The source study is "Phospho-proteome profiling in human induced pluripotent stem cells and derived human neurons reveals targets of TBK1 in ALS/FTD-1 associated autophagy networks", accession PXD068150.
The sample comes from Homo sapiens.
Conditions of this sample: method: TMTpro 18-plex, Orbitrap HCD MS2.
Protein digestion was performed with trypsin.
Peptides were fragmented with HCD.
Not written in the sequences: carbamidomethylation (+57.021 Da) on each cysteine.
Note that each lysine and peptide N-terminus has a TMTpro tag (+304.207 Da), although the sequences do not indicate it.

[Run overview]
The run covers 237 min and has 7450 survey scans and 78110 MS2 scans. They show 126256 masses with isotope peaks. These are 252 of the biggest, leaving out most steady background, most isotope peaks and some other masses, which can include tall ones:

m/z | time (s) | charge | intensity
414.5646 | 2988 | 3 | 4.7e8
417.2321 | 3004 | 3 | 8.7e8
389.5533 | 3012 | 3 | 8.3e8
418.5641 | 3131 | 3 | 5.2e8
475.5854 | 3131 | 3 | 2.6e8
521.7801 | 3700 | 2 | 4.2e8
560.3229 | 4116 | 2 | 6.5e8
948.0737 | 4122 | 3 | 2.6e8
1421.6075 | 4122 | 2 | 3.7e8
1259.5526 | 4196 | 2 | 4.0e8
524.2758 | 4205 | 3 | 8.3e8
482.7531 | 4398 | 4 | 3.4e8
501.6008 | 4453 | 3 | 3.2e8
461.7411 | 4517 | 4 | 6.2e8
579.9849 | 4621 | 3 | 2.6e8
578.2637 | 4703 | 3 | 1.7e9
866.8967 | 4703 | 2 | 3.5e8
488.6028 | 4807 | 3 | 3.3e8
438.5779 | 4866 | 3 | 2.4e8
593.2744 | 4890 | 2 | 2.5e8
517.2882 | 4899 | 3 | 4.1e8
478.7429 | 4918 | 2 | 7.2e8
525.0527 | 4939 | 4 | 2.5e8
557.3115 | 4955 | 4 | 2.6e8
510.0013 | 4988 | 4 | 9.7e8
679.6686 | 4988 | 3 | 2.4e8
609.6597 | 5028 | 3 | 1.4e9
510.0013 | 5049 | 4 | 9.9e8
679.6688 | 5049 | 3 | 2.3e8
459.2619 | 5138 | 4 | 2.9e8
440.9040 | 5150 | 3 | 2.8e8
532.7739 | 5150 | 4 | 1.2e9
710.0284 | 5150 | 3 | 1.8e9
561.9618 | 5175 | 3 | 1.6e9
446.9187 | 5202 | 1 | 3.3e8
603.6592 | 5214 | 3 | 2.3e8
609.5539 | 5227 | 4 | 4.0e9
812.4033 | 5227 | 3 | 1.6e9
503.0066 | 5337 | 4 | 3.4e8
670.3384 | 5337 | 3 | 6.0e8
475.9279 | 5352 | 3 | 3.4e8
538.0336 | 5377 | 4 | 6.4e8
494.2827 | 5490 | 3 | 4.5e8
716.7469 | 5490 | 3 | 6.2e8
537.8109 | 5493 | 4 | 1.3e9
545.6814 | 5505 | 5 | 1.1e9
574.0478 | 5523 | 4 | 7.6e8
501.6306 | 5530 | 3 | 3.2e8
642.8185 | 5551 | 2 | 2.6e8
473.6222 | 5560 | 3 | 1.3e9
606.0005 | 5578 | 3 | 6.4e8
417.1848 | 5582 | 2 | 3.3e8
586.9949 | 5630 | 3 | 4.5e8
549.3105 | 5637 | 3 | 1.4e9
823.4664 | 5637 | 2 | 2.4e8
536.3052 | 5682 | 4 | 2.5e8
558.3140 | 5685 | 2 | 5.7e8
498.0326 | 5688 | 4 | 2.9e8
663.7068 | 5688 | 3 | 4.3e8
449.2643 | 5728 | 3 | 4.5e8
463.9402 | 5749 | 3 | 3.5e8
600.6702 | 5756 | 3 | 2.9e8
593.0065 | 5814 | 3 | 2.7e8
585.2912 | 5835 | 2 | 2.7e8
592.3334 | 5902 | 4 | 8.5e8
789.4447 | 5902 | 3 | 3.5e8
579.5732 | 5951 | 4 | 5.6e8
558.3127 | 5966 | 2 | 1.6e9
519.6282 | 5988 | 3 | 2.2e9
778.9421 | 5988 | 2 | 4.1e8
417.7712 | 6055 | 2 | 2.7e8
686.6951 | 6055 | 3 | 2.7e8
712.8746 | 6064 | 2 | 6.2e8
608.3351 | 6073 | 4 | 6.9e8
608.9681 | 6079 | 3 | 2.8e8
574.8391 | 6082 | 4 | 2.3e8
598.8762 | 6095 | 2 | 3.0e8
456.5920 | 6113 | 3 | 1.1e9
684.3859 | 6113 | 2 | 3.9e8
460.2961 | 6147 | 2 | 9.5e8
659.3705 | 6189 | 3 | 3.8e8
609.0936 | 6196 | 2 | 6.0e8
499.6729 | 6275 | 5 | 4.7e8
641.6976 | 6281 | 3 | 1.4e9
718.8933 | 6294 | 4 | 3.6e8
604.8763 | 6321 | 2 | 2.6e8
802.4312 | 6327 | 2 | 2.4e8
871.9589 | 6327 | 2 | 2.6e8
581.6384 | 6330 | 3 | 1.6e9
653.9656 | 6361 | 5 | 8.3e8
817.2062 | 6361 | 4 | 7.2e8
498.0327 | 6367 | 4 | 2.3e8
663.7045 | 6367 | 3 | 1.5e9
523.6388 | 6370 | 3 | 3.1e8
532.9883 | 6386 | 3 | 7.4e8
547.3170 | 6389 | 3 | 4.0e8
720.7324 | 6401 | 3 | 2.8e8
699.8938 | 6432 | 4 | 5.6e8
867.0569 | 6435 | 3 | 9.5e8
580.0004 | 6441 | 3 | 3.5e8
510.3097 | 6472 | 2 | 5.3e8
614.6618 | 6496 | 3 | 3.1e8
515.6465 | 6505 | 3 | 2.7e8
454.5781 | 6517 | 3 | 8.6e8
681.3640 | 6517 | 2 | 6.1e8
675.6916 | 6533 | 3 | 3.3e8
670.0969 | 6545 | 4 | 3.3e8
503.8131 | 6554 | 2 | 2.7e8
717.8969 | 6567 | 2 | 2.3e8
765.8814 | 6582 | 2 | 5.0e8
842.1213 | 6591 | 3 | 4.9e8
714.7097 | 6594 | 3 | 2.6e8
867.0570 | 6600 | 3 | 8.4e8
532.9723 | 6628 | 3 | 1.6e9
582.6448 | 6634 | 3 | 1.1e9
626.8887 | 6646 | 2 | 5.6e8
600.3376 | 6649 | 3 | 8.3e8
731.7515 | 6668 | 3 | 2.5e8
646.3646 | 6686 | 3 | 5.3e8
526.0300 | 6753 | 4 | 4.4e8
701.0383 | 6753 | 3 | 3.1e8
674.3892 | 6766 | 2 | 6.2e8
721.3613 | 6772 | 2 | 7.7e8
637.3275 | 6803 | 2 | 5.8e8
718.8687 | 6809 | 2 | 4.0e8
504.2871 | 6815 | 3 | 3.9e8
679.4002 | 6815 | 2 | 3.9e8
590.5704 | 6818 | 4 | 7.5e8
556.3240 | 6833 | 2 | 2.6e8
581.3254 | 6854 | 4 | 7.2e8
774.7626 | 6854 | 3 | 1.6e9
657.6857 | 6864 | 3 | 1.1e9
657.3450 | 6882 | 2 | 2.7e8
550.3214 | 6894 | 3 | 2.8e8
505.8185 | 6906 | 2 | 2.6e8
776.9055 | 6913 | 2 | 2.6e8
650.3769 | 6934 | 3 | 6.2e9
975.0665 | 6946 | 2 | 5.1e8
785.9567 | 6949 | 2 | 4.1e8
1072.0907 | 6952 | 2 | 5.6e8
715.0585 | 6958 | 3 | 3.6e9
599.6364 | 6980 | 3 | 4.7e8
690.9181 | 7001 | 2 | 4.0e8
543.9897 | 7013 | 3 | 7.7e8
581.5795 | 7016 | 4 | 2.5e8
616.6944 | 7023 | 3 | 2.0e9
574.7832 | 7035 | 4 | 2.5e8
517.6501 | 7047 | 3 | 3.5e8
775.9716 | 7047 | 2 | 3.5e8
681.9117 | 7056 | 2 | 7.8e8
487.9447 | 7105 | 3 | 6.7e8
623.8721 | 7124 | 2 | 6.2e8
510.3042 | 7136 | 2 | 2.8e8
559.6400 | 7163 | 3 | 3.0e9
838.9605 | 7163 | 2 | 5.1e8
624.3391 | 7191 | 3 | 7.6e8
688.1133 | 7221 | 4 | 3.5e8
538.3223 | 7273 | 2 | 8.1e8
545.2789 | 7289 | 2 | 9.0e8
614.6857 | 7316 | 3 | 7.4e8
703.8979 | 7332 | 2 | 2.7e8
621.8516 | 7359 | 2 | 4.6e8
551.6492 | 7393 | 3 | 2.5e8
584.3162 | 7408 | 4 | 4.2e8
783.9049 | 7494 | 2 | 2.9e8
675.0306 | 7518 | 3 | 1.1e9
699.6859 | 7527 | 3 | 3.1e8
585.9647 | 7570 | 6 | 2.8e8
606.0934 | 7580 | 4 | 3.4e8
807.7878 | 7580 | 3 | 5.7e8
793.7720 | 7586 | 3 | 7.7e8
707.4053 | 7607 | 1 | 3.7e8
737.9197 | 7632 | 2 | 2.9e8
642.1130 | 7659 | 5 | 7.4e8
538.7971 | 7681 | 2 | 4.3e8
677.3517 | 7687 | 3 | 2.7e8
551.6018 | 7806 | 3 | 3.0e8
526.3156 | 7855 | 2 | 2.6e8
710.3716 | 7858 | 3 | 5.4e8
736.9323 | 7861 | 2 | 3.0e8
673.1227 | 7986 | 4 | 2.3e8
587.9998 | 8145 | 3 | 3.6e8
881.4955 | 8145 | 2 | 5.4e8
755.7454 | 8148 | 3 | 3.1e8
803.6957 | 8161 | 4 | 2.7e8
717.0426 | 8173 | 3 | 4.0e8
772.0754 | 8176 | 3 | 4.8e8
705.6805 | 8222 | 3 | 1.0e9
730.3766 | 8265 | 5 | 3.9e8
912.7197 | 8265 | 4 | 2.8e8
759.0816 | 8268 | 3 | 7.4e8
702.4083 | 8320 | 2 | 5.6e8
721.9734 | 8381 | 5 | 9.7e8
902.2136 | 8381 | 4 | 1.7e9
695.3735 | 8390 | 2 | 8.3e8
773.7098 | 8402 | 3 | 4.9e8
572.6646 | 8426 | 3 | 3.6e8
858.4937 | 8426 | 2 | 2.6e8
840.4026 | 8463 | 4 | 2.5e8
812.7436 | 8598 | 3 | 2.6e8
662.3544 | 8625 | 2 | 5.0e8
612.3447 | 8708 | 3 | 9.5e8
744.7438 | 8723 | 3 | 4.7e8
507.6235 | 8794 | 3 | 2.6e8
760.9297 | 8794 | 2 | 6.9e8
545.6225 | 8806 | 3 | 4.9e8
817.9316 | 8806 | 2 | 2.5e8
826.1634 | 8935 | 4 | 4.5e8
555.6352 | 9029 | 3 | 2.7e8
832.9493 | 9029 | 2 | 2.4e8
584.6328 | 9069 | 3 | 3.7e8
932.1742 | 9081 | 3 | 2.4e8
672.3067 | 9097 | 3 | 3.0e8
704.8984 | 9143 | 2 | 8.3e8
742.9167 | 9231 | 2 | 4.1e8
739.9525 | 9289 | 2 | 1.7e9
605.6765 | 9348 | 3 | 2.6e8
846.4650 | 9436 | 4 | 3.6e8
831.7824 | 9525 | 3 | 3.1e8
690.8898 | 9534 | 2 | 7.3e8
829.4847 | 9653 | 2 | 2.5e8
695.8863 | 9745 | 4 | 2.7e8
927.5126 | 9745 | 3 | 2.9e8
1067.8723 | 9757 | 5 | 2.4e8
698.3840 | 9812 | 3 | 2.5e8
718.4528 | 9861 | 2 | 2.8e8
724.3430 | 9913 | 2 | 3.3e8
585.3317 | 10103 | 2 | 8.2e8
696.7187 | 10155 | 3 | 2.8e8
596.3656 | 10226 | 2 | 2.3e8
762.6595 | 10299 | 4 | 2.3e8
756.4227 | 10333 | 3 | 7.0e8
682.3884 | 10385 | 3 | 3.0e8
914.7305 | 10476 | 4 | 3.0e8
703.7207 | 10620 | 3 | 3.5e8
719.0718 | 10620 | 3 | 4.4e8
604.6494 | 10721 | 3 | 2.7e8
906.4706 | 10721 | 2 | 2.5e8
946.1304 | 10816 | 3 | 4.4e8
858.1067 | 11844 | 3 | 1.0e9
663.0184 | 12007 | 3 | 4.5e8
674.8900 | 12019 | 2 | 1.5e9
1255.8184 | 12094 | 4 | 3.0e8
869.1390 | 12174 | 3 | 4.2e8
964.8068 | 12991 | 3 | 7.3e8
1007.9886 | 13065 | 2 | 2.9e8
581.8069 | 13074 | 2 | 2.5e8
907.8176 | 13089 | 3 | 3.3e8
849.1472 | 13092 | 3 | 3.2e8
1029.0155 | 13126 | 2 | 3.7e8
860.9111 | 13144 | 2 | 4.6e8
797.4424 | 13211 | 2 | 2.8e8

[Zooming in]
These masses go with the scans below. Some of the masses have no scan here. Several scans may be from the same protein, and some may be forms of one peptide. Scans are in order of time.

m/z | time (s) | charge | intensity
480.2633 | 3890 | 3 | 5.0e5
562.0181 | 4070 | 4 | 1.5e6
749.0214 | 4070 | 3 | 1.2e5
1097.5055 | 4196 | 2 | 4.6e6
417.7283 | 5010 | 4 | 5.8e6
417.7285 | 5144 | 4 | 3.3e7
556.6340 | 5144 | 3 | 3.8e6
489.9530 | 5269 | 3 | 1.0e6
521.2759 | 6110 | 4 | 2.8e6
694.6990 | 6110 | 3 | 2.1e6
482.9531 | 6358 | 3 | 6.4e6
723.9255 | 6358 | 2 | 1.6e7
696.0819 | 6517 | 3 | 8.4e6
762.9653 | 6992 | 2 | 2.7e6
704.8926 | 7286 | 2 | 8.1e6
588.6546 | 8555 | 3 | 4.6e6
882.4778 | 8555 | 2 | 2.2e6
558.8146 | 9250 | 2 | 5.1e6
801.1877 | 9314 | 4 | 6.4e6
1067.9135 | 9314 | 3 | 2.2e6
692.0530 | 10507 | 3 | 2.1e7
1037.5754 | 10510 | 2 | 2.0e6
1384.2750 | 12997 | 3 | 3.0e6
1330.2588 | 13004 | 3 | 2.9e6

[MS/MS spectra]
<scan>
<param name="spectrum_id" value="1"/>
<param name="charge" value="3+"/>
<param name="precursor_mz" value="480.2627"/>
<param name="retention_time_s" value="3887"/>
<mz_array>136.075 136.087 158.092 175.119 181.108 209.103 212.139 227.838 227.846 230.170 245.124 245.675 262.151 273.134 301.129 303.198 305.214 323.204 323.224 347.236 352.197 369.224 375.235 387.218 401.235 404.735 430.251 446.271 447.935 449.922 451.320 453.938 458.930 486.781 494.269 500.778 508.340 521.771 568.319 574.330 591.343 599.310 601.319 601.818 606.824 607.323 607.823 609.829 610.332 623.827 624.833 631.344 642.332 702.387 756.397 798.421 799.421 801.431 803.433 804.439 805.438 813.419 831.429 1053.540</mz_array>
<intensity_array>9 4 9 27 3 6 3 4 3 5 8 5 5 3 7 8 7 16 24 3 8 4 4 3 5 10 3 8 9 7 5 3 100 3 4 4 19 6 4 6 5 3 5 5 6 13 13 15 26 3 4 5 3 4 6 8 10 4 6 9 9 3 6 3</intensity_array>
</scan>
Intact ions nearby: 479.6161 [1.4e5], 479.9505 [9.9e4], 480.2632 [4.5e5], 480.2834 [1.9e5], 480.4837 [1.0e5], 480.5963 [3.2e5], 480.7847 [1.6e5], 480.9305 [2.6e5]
Ranked matches:
1. M(+15.99)REQQALSR: secure
Marked peaks: 458.930 -> precursor-CH4SO^3, 175.119 -> y1, 158.092 -> y1-NH3, 446.271 -> y4, 245.124 -> y2-NH3, 305.214 -> intact tag, 574.330 -> y5, 831.429 -> y7, 262.151 -> y2, 375.235 -> y3, 702.387 -> y6, 494.269 -> y8^2, 813.419 -> y7-H2O, 623.827 -> b8-H2O^2

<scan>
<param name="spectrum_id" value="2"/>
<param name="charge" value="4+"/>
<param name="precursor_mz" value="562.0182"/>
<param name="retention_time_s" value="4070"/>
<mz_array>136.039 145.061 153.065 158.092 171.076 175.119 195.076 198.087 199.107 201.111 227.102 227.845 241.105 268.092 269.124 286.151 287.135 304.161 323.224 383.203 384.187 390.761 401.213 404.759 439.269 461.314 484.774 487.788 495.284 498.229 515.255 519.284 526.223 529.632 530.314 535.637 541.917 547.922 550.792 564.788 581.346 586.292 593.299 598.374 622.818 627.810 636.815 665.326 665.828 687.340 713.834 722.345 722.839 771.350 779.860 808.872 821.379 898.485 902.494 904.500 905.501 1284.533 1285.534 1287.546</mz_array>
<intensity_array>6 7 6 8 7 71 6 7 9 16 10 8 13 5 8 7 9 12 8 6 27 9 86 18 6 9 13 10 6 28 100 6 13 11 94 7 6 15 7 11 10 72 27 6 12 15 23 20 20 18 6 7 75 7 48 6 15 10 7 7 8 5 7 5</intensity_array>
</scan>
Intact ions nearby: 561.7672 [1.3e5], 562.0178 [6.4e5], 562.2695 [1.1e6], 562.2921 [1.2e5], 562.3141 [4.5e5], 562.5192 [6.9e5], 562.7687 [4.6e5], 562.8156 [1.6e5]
Ranked matches:
1. RHPLCCGSGDNTANPER: secure
Marked peaks: 515.255 -> y4, 401.213 -> y3, 722.839 -> b10^2, 586.292 -> y5, 175.119 -> y1, 779.860 -> b11^2, 498.229 -> y4-NH3, 593.299 -> b7^2, 384.187 -> y3-NH3, 636.815 -> b8^2, 665.828 -> b9^2 13C, 665.326 -> b9^2, 404.759 -> b4^2, 687.340 -> y6, 201.111 -> y3^2, 627.810 -> b8-H2O^2, 821.379 -> b12-H2O^2, 484.774 -> b5^2, 304.161 -> y2, 564.788 -> b6^2, 227.102 -> PE internal, 581.346 -> b2-NH3, 287.135 -> y2-NH3, 461.314 -> b1, 199.107 -> PE-CO internal, 158.092 -> y1-NH3, 286.151 -> y2-H2O, 145.061 -> GS internal, 771.350 -> b11-NH3^2, 598.374 -> b2, 383.203 -> y3-H2O, 713.834 -> b10-H2O^2

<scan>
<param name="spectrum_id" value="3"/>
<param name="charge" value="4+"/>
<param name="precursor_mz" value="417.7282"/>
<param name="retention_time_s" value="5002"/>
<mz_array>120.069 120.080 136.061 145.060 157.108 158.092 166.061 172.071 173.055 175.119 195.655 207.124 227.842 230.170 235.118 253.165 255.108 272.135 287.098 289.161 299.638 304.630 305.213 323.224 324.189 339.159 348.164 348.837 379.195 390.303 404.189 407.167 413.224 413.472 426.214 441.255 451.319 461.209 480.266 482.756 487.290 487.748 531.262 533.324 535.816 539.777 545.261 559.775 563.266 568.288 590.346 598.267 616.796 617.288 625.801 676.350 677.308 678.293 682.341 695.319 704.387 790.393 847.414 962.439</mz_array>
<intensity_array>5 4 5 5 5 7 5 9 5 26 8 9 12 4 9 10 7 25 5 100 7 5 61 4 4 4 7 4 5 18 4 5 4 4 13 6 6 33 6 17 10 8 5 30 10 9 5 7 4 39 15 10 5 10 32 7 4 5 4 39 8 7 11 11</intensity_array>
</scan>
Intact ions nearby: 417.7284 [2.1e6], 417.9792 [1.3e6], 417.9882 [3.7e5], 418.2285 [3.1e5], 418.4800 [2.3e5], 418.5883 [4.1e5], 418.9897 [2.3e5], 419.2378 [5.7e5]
Ranked matches:
1. LN(+0.98)GNLRPHGDNR: secure
Marked peaks: 289.161 -> y2, 305.213 -> intact tag, 695.319 -> y6, 568.288 -> y10^2, 461.209 -> y4, 625.801 -> y11^2, 533.324 -> b2, 175.119 -> y1, 272.135 -> y2-NH3, 390.303 -> a1, 482.756 -> y8^2, 590.346 -> b3, 426.214 -> y7^2, 535.816 -> b7^2, 487.290 -> b6^2, 617.288 -> y11-NH3^2, 598.267 -> y5, 539.777 -> y9^2, 235.118 -> PH internal, 207.124 -> PH-CO internal, 172.071 -> GN internal, 704.387 -> b4, 158.092 -> y1-NH3, 299.638 -> y5^2, 348.164 -> y6^2, 559.775 -> y10-NH3^2, 441.255 -> GNLR internal, 379.195 -> y10^3, 173.055 -> N(+0.98)G internal, 407.167 -> PHGD internal, 145.060 -> N(+0.98)G-CO internal, 531.262 -> y9-NH3^2, 157.108 -> y1-H2O, 678.293 -> y6-NH3, 616.796 -> y11-H2O^2, 287.098 -> N(+0.98)GN internal, 677.308 -> y6-H2O, 404.189 -> y3, 413.224 -> precursor-H2O^4, 413.472 -> precursor-NH3^4, 339.159 -> y6-H2O^2

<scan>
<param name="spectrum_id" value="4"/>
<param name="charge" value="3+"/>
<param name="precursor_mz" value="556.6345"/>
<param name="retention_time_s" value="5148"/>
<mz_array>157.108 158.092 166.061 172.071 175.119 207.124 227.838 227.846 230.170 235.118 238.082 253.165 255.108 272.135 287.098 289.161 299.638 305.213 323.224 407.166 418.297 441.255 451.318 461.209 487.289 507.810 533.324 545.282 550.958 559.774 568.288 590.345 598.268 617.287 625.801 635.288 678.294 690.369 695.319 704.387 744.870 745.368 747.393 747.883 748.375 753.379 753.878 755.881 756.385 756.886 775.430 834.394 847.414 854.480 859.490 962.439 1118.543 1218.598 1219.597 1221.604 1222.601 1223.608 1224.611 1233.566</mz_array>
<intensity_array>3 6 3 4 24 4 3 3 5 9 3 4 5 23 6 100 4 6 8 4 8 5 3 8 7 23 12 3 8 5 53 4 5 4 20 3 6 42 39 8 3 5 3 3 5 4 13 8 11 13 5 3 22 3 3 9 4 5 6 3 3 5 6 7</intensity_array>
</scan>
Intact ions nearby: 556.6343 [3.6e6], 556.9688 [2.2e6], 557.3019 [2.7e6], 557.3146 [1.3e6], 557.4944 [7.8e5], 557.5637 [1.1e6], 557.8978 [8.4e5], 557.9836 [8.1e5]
The same neutral mass as scan 3, at another charge, but 2 min later. The peaks in common include scan 3's y1, y2, y4, y5, y5^2, y6, y10^2 and y11^2.
Ranked matches:
1. LN(+0.98)GNLRPHGDNR: secure
Marked peaks: 289.161 -> y2, 568.288 -> y10^2, 690.369 -> b10^2, 695.319 -> y6, 175.119 -> y1, 272.135 -> y2-NH3, 625.801 -> y11^2, 533.324 -> b2, 235.118 -> PH internal, 704.387 -> b4, 418.297 -> b1, 461.209 -> y4, 550.958 -> precursor-NH3^3, 1233.566 -> y11-NH3, 487.289 -> b6^2, 305.213 -> intact tag, 287.098 -> N(+0.98)GN internal, 678.294 -> y6-NH3, 158.092 -> y1-NH3, 598.268 -> y5, 441.255 -> GNLR internal, 559.774 -> y10-NH3^2, 407.166 -> PHGD internal, 590.345 -> b3, 617.287 -> y11-NH3^2, 299.638 -> y5^2, 1118.543 -> y10-NH3, 172.071 -> GN internal, 207.124 -> PH-CO internal, 747.393 -> b11^2, 834.394 -> y7-NH3, 157.108 -> y1-H2O

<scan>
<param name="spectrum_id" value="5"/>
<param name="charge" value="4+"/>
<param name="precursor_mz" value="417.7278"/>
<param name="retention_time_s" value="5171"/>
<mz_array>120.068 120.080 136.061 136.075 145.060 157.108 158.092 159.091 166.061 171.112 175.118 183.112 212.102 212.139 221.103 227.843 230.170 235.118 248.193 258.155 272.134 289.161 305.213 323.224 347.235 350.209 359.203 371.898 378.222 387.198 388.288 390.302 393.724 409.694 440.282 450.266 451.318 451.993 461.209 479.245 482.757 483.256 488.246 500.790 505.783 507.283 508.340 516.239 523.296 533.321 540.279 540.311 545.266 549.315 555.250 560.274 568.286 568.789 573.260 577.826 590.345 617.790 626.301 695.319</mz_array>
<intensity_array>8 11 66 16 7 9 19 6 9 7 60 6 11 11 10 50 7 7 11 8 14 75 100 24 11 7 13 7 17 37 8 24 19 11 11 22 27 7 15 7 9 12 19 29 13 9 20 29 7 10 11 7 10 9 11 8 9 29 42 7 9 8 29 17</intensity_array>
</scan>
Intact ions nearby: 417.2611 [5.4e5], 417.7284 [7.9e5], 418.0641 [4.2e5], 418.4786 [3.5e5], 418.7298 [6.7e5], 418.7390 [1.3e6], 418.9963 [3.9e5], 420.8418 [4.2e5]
Same neutral mass as scan 4, at another charge and at about the same time. Shared peaks include that scan's b2, b3, y1, y2, y4, y6 and y10^2.
Ranked matches:
1. LN(+0.98)GNLRPHGDNR: secure
Marked peaks: 305.213 -> intact tag, 289.161 -> y2, 175.118 -> y1, 390.302 -> a1, 158.092 -> y1-NH3, 695.319 -> y6, 461.209 -> y4, 272.134 -> y2-NH3, 533.321 -> b2, 568.286 -> y10^2, 482.757 -> y8^2, 157.108 -> y1-H2O, 590.345 -> b3

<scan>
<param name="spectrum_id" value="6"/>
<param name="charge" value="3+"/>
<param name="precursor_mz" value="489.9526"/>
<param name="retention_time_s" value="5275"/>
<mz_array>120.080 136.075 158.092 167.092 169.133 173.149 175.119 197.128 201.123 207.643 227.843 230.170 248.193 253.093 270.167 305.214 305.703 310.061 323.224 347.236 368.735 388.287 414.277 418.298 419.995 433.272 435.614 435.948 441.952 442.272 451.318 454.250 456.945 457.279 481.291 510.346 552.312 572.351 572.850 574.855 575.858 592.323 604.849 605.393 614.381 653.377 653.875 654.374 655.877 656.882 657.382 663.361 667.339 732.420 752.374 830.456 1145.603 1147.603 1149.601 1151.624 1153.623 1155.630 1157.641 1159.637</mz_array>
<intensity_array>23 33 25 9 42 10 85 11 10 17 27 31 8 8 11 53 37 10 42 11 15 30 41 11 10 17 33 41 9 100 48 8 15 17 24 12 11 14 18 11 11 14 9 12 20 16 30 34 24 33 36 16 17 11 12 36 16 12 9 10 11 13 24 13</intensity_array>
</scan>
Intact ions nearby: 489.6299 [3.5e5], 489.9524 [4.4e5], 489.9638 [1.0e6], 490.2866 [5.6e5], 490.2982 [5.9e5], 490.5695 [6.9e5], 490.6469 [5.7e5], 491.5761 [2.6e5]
Ranked matches:
1. HPVSEYK: secure
Marked peaks: 442.272 -> b1, 305.214 -> intact tag, 451.318 -> y1, 414.277 -> a1, 830.456 -> y4, 136.075 -> immonium Y, 614.381 -> y2, 270.167 -> b2^2

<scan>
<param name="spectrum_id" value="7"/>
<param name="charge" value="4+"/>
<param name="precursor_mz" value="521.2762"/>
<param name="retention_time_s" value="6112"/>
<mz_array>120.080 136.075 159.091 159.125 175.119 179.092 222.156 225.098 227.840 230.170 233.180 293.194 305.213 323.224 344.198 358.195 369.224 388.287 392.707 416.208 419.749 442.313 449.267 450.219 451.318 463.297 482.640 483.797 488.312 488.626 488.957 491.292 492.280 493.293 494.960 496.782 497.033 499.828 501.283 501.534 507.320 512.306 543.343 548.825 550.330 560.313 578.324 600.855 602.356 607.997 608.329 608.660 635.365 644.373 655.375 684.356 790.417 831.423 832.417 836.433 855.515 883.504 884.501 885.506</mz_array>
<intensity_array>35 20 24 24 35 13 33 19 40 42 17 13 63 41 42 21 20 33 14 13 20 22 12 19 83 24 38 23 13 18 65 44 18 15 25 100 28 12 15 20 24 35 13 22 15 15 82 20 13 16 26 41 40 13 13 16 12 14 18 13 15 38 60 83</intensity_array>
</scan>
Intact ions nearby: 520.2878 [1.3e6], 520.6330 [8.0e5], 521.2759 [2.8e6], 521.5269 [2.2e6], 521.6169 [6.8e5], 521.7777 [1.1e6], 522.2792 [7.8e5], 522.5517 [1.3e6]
Ranked matches:
1. WSHS(+79.97)DSDKK: secure
Marked peaks: 496.782 -> precursor-H3PO4^4, 451.318 -> y1, 578.324 -> b2, 305.213 -> intact tag, 491.292 -> b1, 635.365 -> y6-H3PO4^2, 497.033 -> precursor-H3PO4^4 13C, 463.297 -> a1, 159.091 -> immonium W, 442.313 -> y2^2, 358.195 -> b3^2, 600.855 -> y5^2, 450.219 -> b5-H3PO4^2, 684.356 -> y6^2, 560.313 -> b2-H2O, 550.330 -> a2, 392.707 -> b4-H3PO4^2, 543.343 -> y4^2, 499.828 -> y3^2

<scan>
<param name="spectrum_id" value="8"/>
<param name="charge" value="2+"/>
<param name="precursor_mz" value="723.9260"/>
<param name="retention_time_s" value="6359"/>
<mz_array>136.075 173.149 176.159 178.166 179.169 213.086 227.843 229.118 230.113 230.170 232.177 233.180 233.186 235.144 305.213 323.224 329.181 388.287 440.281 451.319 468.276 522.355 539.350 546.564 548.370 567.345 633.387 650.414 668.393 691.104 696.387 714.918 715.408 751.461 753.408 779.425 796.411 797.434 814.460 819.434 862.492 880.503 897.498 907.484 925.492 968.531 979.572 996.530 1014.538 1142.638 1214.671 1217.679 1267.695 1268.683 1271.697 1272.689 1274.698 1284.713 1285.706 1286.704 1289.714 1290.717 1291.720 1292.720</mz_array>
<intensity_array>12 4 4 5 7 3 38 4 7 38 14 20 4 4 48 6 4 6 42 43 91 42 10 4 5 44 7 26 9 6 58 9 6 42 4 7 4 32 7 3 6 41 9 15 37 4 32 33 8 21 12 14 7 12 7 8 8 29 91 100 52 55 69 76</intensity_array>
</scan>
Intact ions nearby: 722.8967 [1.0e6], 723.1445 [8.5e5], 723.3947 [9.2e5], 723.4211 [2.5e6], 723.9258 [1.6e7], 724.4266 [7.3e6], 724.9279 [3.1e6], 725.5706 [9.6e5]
Ranked matches:
1. YVETQAK: secure
Marked peaks: 468.276 -> b1, 696.387 -> b3, 305.213 -> intact tag, 567.345 -> b2, 451.319 -> y1, 440.281 -> a1, 522.355 -> y2, 751.461 -> y4, 880.503 -> y5, 925.492 -> b5, 996.530 -> b6, 979.572 -> y6, 797.434 -> b4, 650.414 -> y3, 907.484 -> b5-H2O, 136.075 -> immonium Y, 539.350 -> a2, 897.498 -> a5, 714.918 -> precursor-H2O^2, 668.393 -> a3, 230.113 -> TQ internal, 633.387 -> y3-NH3, 779.425 -> b4-H2O, 715.408 -> precursor-NH3^2, 862.492 -> y5-H2O, 229.118 -> VE internal, 968.531 -> a6

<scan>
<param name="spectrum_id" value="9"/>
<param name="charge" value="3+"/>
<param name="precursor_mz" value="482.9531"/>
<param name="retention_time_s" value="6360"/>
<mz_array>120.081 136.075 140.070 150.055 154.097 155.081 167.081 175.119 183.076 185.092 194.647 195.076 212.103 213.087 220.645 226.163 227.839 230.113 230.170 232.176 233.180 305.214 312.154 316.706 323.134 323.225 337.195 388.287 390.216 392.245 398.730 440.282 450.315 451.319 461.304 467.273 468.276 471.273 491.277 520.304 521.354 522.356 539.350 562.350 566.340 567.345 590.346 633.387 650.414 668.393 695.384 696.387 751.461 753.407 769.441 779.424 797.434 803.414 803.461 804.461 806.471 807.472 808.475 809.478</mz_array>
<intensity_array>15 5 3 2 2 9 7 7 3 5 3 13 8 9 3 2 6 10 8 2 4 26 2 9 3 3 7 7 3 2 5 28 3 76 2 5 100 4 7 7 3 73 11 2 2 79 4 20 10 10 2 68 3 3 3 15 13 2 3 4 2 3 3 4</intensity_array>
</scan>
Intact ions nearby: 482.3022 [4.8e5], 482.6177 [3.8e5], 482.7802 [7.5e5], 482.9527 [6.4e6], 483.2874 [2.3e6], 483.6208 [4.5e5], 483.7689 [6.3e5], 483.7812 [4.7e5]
Same neutral mass as scan 8, in a different charge state and at about the same time. The peaks in common include that scan's b1, b2, b3, b4, y1, y2, y3 and y4.
Ranked matches:
1. YVETQAK: secure
Marked peaks: 468.276 -> b1, 567.345 -> b2, 451.319 -> y1, 522.356 -> y2, 696.387 -> b3, 440.282 -> a1, 305.214 -> intact tag, 633.387 -> y3-NH3, 779.424 -> b4-H2O, 797.434 -> b4, 539.350 -> a2, 230.113 -> TQ internal, 650.414 -> y3, 668.393 -> a3, 212.103 -> TQ-H2O internal, 136.075 -> immonium Y, 769.441 -> a4, 751.461 -> y4, 226.163 -> y1^2

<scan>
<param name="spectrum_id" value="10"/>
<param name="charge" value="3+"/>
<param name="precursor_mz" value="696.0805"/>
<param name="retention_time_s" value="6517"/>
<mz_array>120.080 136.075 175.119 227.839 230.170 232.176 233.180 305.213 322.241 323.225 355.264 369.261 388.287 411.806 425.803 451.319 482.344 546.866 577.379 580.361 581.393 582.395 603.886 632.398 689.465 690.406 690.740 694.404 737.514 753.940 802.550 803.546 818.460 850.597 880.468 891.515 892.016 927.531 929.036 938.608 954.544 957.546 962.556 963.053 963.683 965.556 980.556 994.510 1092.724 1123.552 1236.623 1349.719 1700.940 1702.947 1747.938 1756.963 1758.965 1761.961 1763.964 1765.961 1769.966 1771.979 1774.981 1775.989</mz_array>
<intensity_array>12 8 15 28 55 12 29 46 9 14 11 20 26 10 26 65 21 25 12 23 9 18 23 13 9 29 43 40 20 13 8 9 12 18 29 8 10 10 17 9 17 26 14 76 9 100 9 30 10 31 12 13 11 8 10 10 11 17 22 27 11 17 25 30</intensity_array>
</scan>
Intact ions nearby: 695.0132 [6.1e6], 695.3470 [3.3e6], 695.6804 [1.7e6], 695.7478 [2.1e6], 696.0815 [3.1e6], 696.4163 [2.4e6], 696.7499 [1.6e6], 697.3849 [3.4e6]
Ranked matches:
1. KIIENGENEK: secure
Marked peaks: 451.319 -> y1, 305.213 -> intact tag, 690.740 -> precursor-NH3^3 13C, 694.404 -> y3, 1123.552 -> y7, 994.510 -> y6, 880.468 -> y5, 690.406 -> precursor-NH3^3, 425.803 -> b2^2, 546.866 -> b4^2, 580.361 -> y2, 603.886 -> b5^2, 482.344 -> b3^2, 369.261 -> b1^2, 737.514 -> b1, 850.597 -> b2, 632.398 -> b6^2, 1349.719 -> y9, 753.940 -> b8^2, 818.460 -> b9^2, 1092.724 -> b4, 963.683 -> b3

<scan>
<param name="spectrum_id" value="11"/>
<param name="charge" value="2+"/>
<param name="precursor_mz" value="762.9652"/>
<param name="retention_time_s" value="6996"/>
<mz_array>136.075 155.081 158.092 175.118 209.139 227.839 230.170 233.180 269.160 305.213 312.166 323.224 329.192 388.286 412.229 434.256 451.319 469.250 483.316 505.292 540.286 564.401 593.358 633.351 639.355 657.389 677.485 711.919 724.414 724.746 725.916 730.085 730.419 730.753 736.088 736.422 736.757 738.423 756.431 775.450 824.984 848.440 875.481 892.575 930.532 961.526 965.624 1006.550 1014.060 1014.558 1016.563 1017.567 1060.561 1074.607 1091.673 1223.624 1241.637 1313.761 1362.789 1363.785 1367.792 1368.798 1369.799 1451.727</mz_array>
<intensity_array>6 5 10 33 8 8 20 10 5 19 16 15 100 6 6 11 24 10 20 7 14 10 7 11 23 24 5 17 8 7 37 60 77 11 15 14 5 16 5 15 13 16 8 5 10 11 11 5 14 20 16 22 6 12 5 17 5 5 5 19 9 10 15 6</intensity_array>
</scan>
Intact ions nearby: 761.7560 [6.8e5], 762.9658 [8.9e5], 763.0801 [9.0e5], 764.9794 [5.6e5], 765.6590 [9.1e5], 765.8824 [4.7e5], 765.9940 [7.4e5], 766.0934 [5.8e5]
Ranked matches:
1. EAQSQLIK: probable
Marked peaks: 451.319 -> y1, 305.213 -> intact tag, 848.440 -> b5, 1074.607 -> b7, 633.351 -> b3, 434.256 -> b1, 961.526 -> b6, 564.401 -> y2, 505.292 -> b2, 1091.673 -> y7, 892.575 -> y5, 677.485 -> y3

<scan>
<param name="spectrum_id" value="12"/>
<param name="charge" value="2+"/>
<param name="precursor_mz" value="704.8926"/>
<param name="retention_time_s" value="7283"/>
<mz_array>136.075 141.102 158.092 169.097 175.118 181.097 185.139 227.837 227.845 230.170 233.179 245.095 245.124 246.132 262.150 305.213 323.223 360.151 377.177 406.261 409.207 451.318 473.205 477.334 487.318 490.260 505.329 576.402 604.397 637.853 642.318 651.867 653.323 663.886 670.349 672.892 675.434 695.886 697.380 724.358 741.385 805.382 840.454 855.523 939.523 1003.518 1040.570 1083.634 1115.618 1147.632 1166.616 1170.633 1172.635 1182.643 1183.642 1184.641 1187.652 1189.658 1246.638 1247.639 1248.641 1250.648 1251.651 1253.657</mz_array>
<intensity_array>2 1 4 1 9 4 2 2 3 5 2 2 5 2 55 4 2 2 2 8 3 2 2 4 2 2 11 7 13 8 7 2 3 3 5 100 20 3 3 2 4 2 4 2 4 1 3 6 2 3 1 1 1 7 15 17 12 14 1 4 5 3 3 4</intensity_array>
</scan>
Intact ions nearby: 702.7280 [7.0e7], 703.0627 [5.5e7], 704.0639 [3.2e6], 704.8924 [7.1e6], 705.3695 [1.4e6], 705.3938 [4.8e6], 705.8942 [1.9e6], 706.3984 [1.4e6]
Ranked matches:
1. TVVAPM(+15.99)LDSR: secure
Marked peaks: 672.892 -> precursor-CH4SO^2, 262.150 -> y2, 675.434 -> b4, 604.397 -> b3, 505.329 -> b2, 175.118 -> y1, 406.261 -> b1, 576.402 -> a3, 1083.634 -> b8-CH4SO, 670.349 -> y6-CH4SO, 245.124 -> y2-NH3, 158.092 -> y1-NH3, 939.523 -> y9-CH4SO, 305.213 -> intact tag, 840.454 -> y8-CH4SO, 477.334 -> a2, 741.385 -> y7-CH4SO, 695.886 -> precursor-H2O^2, 1147.632 -> b8, 805.382 -> y7, 490.260 -> y4, 487.318 -> b2-H2O, 855.523 -> b6-CH4SO, 360.151 -> y3-NH3, 473.205 -> PM(+15.99)LD internal, 377.177 -> y3, 1003.518 -> y9

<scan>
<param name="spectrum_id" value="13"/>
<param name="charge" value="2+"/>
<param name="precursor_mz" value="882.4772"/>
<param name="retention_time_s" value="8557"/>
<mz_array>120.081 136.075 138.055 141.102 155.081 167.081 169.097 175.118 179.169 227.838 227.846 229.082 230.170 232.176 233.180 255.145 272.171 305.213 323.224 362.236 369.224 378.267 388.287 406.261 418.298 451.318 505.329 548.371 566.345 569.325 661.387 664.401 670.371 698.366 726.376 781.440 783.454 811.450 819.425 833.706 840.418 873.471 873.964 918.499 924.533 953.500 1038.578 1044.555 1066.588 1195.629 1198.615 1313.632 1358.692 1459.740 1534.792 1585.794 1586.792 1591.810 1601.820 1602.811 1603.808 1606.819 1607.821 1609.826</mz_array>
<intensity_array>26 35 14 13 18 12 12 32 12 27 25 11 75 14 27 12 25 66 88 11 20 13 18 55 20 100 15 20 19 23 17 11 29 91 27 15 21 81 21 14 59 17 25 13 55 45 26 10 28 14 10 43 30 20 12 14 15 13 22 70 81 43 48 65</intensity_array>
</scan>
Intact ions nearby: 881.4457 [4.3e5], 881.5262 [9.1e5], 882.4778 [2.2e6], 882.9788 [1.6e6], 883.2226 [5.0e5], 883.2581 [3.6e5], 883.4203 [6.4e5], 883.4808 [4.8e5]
Ranked matches:
1. TYELLNCDK: secure
Marked peaks: 451.318 -> y1, 698.366 -> b3, 811.450 -> b4, 305.213 -> intact tag, 840.418 -> y4, 924.533 -> b5, 406.261 -> b1, 953.500 -> y5, 1313.632 -> b8, 136.075 -> immonium Y, 1358.692 -> y8, 670.371 -> a3, 1066.588 -> y6, 726.376 -> y3, 1038.578 -> b6, 873.964 -> precursor-NH3^2, 569.325 -> b2, 783.454 -> a4, 566.345 -> y2, 873.471 -> precursor-H2O^2, 1195.629 -> y7, 378.267 -> a1, 1198.615 -> b7

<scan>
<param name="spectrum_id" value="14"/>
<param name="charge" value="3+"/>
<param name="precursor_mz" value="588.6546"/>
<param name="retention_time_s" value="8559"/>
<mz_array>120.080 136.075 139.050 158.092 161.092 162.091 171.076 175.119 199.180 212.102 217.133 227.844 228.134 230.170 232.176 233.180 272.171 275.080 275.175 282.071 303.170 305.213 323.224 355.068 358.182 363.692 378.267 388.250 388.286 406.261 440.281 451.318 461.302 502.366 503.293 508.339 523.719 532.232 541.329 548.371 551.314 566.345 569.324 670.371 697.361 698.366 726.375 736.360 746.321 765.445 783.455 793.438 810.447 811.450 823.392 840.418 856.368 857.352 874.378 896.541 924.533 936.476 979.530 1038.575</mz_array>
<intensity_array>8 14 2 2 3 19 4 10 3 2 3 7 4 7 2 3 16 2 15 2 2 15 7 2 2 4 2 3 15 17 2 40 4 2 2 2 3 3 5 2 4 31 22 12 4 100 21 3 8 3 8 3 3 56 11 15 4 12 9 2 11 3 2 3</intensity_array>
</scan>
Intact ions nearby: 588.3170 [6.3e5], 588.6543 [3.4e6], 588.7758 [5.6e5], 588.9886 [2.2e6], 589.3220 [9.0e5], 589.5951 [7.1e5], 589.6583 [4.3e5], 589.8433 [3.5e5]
Same neutral mass as scan 13, in a different charge state and at about the same time. The peaks in common include that scan's b3, b4, b5, b6, y1, y2, y3 and y4.
Ranked matches:
1. TYELLNCDK: secure
Marked peaks: 698.366 -> b3, 811.450 -> b4, 451.318 -> y1, 566.345 -> y2, 569.324 -> b2, 726.375 -> y3, 406.261 -> b1, 840.418 -> y4, 305.213 -> intact tag, 136.075 -> immonium Y, 670.371 -> a3, 823.392 -> y4-NH3, 924.533 -> b5, 783.455 -> a4, 541.329 -> a2, 228.134 -> LN internal, 551.314 -> b2-H2O, 363.692 -> y3^2, 936.476 -> y5-NH3, 793.438 -> b4-H2O, 1038.575 -> b6, 378.267 -> a1, 275.080 -> NC internal, 896.541 -> a5

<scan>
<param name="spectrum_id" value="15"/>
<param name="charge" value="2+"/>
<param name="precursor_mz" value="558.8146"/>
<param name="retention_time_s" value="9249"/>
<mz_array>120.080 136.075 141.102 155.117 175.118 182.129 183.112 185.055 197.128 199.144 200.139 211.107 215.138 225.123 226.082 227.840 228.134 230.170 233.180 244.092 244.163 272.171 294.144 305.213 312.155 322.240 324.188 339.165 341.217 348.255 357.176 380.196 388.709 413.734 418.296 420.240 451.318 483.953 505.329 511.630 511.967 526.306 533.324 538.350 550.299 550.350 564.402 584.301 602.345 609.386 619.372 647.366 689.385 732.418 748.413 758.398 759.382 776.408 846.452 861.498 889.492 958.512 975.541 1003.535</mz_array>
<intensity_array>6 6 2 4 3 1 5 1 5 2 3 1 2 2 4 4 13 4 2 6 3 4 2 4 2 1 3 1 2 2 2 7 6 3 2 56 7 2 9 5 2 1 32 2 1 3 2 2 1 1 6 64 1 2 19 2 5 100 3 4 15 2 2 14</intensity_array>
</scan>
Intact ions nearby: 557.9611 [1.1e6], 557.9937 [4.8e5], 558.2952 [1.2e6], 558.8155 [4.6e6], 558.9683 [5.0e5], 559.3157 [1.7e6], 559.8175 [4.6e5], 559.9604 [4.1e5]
Ranked matches: none found

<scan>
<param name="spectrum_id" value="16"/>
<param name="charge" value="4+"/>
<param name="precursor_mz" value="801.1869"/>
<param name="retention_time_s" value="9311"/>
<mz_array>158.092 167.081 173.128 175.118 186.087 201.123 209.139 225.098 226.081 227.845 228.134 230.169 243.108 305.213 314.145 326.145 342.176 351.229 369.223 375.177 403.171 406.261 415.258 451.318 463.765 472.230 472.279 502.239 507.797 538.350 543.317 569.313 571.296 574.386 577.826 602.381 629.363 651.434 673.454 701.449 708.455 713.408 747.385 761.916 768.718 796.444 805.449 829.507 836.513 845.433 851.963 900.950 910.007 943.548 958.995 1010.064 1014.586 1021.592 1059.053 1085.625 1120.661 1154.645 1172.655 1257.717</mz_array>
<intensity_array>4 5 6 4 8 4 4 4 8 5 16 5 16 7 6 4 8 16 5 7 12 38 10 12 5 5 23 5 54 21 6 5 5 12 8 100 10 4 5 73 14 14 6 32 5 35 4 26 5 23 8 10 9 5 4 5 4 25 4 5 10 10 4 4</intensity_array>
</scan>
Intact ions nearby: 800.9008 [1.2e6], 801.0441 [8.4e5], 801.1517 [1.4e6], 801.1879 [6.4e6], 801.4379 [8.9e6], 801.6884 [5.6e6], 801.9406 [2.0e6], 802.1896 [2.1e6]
Ranked matches:
1. TPVVQNAASIVQPS(+79.97)PAHVGQQGLSK: secure
Marked peaks: 602.381 -> b3, 701.449 -> b4, 406.261 -> b1, 796.444 -> y13-H3PO4^2, 829.507 -> b5, 1021.592 -> y7, 845.433 -> y13^2, 538.350 -> y2, 243.108 -> QN internal, 228.134 -> VQ internal, 713.408 -> y11^2, 708.455 -> y4, 451.318 -> y1, 574.386 -> a3, 629.363 -> y9^2, 1120.661 -> y8, 900.950 -> y14-NH3^2, 1154.645 -> b9-H2O, 910.007 -> y15-H3PO4^2, 186.087 -> NA internal, 342.176 -> VQN internal, 305.213 -> intact tag, 173.128 -> SI-CO internal, 314.145 -> QNA internal, 943.548 -> b6, 836.513 -> y5, 673.454 -> a4, 1010.064 -> y17-H3PO4^2, 1085.625 -> b8, 651.434 -> y3, 158.092 -> NA-CO internal, 1014.586 -> b7, 958.995 -> y15^2, 1059.053 -> y17^2, 1257.717 -> y9, 1172.655 -> b9, 201.123 -> SI internal

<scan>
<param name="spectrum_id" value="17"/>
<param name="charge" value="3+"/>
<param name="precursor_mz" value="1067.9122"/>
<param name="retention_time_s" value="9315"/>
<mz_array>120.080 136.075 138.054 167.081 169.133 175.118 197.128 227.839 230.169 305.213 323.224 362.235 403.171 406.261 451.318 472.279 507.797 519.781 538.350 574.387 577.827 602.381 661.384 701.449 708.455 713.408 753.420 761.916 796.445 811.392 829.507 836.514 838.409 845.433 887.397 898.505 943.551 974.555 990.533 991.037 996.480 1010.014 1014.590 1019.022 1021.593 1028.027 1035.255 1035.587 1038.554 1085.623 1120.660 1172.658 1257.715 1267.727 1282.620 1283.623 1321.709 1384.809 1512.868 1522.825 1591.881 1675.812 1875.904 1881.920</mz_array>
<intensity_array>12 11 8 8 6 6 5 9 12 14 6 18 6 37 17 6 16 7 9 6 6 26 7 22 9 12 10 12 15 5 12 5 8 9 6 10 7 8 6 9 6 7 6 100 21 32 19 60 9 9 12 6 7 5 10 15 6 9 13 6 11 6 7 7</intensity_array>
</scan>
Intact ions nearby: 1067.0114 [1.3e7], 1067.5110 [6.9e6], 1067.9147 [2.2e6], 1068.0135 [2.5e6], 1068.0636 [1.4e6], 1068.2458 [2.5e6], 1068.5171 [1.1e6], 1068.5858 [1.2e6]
The same neutral mass as scan 16, in a different charge state and at about the same time. Shared peaks include that scan's y2, y4, y5, y7, y8, y9, y11^2 and y13^2.
Ranked matches:
1. TPVVQNAASIVQPS(+79.97)PAHVGQQGLSK: secure
Marked peaks: 1035.587 -> precursor-H3PO4^3 13C, 406.261 -> b1, 602.381 -> b3, 701.449 -> b4, 1021.593 -> y7, 1035.255 -> precursor-H3PO4^3, 451.318 -> y1, 796.445 -> y13-H3PO4^2, 305.213 -> intact tag, 1512.868 -> b12, 829.507 -> b5, 1120.660 -> y8, 713.408 -> y11^2, 1384.809 -> b11, 708.455 -> y4, 538.350 -> y2, 1085.623 -> b8, 845.433 -> y13^2, 1257.715 -> y9, 943.551 -> b6, 1014.590 -> b7, 1172.658 -> b9, 574.387 -> a3, 836.514 -> y5, 1267.727 -> b10-H2O

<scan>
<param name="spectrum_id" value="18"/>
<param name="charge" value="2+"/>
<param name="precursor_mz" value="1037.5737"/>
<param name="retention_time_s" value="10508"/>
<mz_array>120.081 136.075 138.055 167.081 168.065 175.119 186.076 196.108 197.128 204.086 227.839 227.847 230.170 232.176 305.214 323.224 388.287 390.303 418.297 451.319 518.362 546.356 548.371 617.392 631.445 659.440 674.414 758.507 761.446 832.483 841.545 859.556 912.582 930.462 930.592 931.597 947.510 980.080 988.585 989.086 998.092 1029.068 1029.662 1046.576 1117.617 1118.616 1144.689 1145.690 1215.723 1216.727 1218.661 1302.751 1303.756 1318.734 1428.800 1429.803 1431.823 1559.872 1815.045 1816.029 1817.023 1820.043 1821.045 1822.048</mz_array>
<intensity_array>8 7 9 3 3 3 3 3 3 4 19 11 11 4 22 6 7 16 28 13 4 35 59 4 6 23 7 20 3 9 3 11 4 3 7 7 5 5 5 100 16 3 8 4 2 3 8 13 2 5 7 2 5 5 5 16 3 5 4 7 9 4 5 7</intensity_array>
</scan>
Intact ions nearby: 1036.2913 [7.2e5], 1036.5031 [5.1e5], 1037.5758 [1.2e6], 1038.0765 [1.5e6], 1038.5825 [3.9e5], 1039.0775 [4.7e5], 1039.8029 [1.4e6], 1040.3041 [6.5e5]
Ranked matches:
1. IQIVTAVDASGS(+79.97)PK: secure
Marked peaks: 548.371 -> y2, 546.356 -> b2, 418.297 -> b1, 659.440 -> b3, 305.214 -> intact tag, 758.507 -> b4, 390.303 -> a1, 451.319 -> y1, 859.556 -> b5, 832.483 -> y6-H3PO4, 1144.689 -> b8, 1029.662 -> b7, 674.414 -> y4-H3PO4, 931.597 -> b6 13C, 1218.661 -> y10-H3PO4, 930.592 -> b6, 631.445 -> a3, 1428.800 -> b12-H3PO4, 988.585 -> precursor-H3PO4^2, 947.510 -> y7-H3PO4, 617.392 -> y3-H3PO4, 518.362 -> a2, 912.582 -> b6-H2O, 1046.576 -> y8-H3PO4, 841.545 -> b5-H2O, 761.446 -> y5-H3PO4, 930.462 -> y6, 1118.616 -> y9-H3PO4 13C, 1029.068 -> precursor-NH3^2, 1117.617 -> y9-H3PO4, 1302.751 -> b10, 1215.723 -> b9

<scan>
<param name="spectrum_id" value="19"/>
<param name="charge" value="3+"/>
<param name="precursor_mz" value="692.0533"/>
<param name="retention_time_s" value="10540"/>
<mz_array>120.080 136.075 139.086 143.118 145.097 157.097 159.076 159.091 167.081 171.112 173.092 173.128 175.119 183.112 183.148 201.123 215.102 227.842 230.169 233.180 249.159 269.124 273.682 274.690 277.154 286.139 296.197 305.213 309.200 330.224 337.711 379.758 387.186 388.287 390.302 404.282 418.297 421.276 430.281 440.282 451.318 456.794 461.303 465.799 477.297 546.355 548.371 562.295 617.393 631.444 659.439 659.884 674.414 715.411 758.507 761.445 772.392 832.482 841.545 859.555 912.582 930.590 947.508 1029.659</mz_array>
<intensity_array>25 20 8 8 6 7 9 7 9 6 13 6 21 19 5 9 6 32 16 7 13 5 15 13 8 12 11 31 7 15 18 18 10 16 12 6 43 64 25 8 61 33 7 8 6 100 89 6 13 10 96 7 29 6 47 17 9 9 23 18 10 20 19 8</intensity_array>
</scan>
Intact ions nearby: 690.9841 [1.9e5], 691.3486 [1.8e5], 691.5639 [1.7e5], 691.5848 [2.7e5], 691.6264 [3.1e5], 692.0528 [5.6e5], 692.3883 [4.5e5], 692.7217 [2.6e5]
Same neutral mass as scan 18, in a different charge state. Shared peaks include that scan's b2, b3, b4, b5, b6, b7, y1 and y2.
Ranked matches:
1. IQIVTAVDASGS(+79.97)PK: secure
Marked peaks: 546.355 -> b2, 659.439 -> b3, 548.371 -> y2, 451.318 -> y1, 758.507 -> b4, 418.297 -> b1, 305.213 -> intact tag, 674.414 -> y4-H3PO4, 841.545 -> b5-H2O, 930.590 -> b6, 947.508 -> y7-H3PO4, 183.112 -> VT-H2O internal, 859.555 -> b5, 337.711 -> y4-H3PO4^2, 761.445 -> y5-H3PO4, 173.092 -> TA internal, 617.393 -> y3-H3PO4, 274.690 -> y2^2, 390.302 -> a1, 286.139 -> AVD internal, 387.186 -> TAVD internal, 912.582 -> b6-H2O, 631.444 -> a3, 832.482 -> y6-H3PO4, 772.392 -> y4, 201.123 -> VT internal, 159.076 -> AS internal, 1029.659 -> b7, 143.118 -> AV-CO internal, 309.200 -> y3-H3PO4^2, 215.102 -> VD internal, 145.097 -> TA-CO internal, 173.128 -> VT-CO internal, 171.112 -> AV internal

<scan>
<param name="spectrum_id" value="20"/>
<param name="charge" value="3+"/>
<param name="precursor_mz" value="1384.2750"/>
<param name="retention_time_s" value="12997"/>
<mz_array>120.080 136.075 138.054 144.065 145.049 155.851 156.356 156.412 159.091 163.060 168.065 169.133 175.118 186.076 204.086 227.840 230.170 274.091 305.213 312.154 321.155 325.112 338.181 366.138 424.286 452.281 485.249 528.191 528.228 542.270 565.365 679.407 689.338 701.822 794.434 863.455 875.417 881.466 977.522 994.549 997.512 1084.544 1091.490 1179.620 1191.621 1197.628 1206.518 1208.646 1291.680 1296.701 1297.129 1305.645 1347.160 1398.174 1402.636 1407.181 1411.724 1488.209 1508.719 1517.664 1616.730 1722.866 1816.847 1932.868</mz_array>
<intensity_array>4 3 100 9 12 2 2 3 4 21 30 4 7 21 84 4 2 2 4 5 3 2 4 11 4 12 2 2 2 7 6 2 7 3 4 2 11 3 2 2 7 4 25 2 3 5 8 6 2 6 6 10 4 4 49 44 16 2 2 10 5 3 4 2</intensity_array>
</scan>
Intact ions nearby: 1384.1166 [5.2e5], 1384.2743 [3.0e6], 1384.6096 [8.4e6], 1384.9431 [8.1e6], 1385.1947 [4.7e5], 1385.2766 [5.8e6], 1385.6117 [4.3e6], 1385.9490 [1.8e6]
Ranked matches:
1. FLN(+1540.53)DSIVDPVDSEWFGFYR: probable
Marked peaks: 138.054 -> HexNAc fragment, 204.086 -> HexNAc, 1402.636 -> y11, 1407.181 -> Y1^2, 168.065 -> HexNAc-2H2O, 1091.490 -> y8, 186.076 -> HexNAc-H2O, 452.281 -> b1, 366.138 -> HexHexNAc, 875.417 -> y6, 1517.664 -> y12, 1305.645 -> Y0^2, 144.065 -> HexNAc fragment, 1206.518 -> y9, 689.338 -> y5, 542.270 -> y4, 175.118 -> y1, 1208.646 -> b8, 565.365 -> b2, 1616.730 -> y13, 312.154 -> VDP internal, 424.286 -> a1, 159.091 -> immonium W, 1816.847 -> y15, 794.434 -> b4, 338.181 -> y2, 120.080 -> immonium F, 305.213 -> intact tag, 881.466 -> b5, 321.155 -> y2-NH3, 1191.621 -> b8-NH3, 136.075 -> immonium Y, 701.822 -> y11^2, 528.191 -> Hex2HexNAc, 679.407 -> b3, 977.522 -> b6-NH3, 994.549 -> b6, 485.249 -> y3, 528.228 -> PVDSE internal, 1508.719 -> Y2^2, 863.455 -> b5-H2O

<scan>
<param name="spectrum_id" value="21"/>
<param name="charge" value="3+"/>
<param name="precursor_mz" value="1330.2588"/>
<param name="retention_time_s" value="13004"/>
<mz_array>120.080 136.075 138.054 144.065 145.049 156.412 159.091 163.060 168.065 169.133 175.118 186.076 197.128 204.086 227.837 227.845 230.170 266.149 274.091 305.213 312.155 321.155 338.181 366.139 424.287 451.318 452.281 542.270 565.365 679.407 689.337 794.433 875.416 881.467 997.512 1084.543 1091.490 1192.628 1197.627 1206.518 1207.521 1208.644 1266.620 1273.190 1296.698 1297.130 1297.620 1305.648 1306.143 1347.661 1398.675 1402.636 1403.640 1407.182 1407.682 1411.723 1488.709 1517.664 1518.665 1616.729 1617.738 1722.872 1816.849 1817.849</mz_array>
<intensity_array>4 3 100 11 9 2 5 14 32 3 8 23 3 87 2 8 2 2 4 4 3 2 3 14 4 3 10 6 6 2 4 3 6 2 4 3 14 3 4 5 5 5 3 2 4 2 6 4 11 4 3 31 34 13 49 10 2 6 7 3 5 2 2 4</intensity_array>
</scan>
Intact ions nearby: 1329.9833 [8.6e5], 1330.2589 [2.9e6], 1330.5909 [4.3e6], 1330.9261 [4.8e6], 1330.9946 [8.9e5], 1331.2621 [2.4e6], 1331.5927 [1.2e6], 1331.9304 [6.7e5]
Ranked matches:
1. FLNDSIVDPVDSEWFGFYR with an N-glycan of about 1378 Da, composition not settled: probable
Marked peaks: 138.054 -> HexNAc fragment, 204.086 -> HexNAc, 1403.640 -> y11 13C, 168.065 -> HexNAc-2H2O, 1402.636 -> y11, 186.076 -> HexNAc-H2O, 1091.490 -> y8, 366.139 -> HexHexNAc, 1407.182 -> Y1^2, 1306.143 -> Y0^2 13C, 144.065 -> HexNAc fragment, 452.281 -> b1, 175.118 -> y1, 1518.665 -> y12 13C, 1517.664 -> y12, 542.270 -> y4, 565.365 -> b2, 875.416 -> y6, 1207.521 -> y9 13C, 1617.738 -> y13 13C, 159.091 -> immonium W, 1206.518 -> y9, 1208.644 -> b8, 689.337 -> y5, 305.213 -> intact tag, 120.080 -> immonium F, 424.287 -> a1, 1817.849 -> y15 13C, 1305.648 -> Y0^2, 169.133 -> PV-CO internal, 136.075 -> immonium Y, 1616.729 -> y13, 312.155 -> VDP internal, 794.433 -> b4, 338.181 -> y2, 197.128 -> PV internal, 321.155 -> y2-NH3, 881.467 -> b5, 1816.849 -> y15, 679.407 -> b3

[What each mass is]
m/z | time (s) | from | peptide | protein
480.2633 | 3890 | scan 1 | M(+15.99)REQQALSR | COLGALT1
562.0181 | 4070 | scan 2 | RHPLCCGSGDNTANPER | R3HDM1
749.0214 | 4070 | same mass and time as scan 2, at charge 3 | RHPLCCGSGDNTANPER | R3HDM1
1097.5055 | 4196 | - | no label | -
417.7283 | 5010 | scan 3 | LN(+0.98)GNLRPHGDNR | GATAD2B
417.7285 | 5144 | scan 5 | LN(+0.98)GNLRPHGDNR | GATAD2B
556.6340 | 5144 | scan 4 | LN(+0.98)GNLRPHGDNR | GATAD2B
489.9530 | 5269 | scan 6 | HPVSEYK | COLGALT1
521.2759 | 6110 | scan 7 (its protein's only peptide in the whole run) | WSHS(+79.97)DSDKK | CIR1 (rests on one peptide)
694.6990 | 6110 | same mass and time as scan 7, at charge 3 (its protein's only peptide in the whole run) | WSHS(+79.97)DSDKK | CIR1 (rests on one peptide)
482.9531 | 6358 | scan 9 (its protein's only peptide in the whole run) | YVETQAK | EIF3K (rests on one peptide)
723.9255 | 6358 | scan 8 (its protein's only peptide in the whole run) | YVETQAK | EIF3K (rests on one peptide)
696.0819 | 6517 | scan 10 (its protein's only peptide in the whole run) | KIIENGENEK | REXO2 (rests on one peptide)
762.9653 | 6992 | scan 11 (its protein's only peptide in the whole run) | EAQSQLIK | DNAJC3 (rests on one peptide)
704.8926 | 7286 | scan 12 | TVVAPM(+15.99)LDSR | COLGALT1
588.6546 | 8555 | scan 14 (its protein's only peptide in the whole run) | TYELLNCDK | EMG1 (rests on one peptide)
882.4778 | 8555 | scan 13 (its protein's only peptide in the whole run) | TYELLNCDK | EMG1 (rests on one peptide)
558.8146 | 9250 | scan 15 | no label | -
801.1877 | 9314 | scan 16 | TPVVQNAASIVQPS(+79.97)PAHVGQQGLSK | GATAD2B
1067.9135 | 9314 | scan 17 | TPVVQNAASIVQPS(+79.97)PAHVGQQGLSK | GATAD2B
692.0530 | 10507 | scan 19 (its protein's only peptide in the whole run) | IQIVTAVDASGS(+79.97)PK | NR2C2 (rests on one peptide)
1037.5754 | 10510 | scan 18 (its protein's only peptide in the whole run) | IQIVTAVDASGS(+79.97)PK | NR2C2 (rests on one peptide)
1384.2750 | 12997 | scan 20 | FLN(+1540.53)DSIVDPVDSEWFGFYR | PPT1
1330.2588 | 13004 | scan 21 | FLNDSIVDPVDSEWFGFYR plus an N-glycan near 1378 Da; its composition is open | PPT1

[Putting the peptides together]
- Scans 1, 6 and 12: 3 peptides of Procollagen galactosyltransferase 1 (COLGALT1, Q8NBJ5). These scans cover residues 186-195, 532-538 and 594-602 of its 622 residues.
- Scans 3, 4, 5, 16 and 17: 2 peptides of Transcriptional repressor p66-beta (GATAD2B, Q8WXI9). These scans cover residues 79-90 and 200-224 of its 593 residues.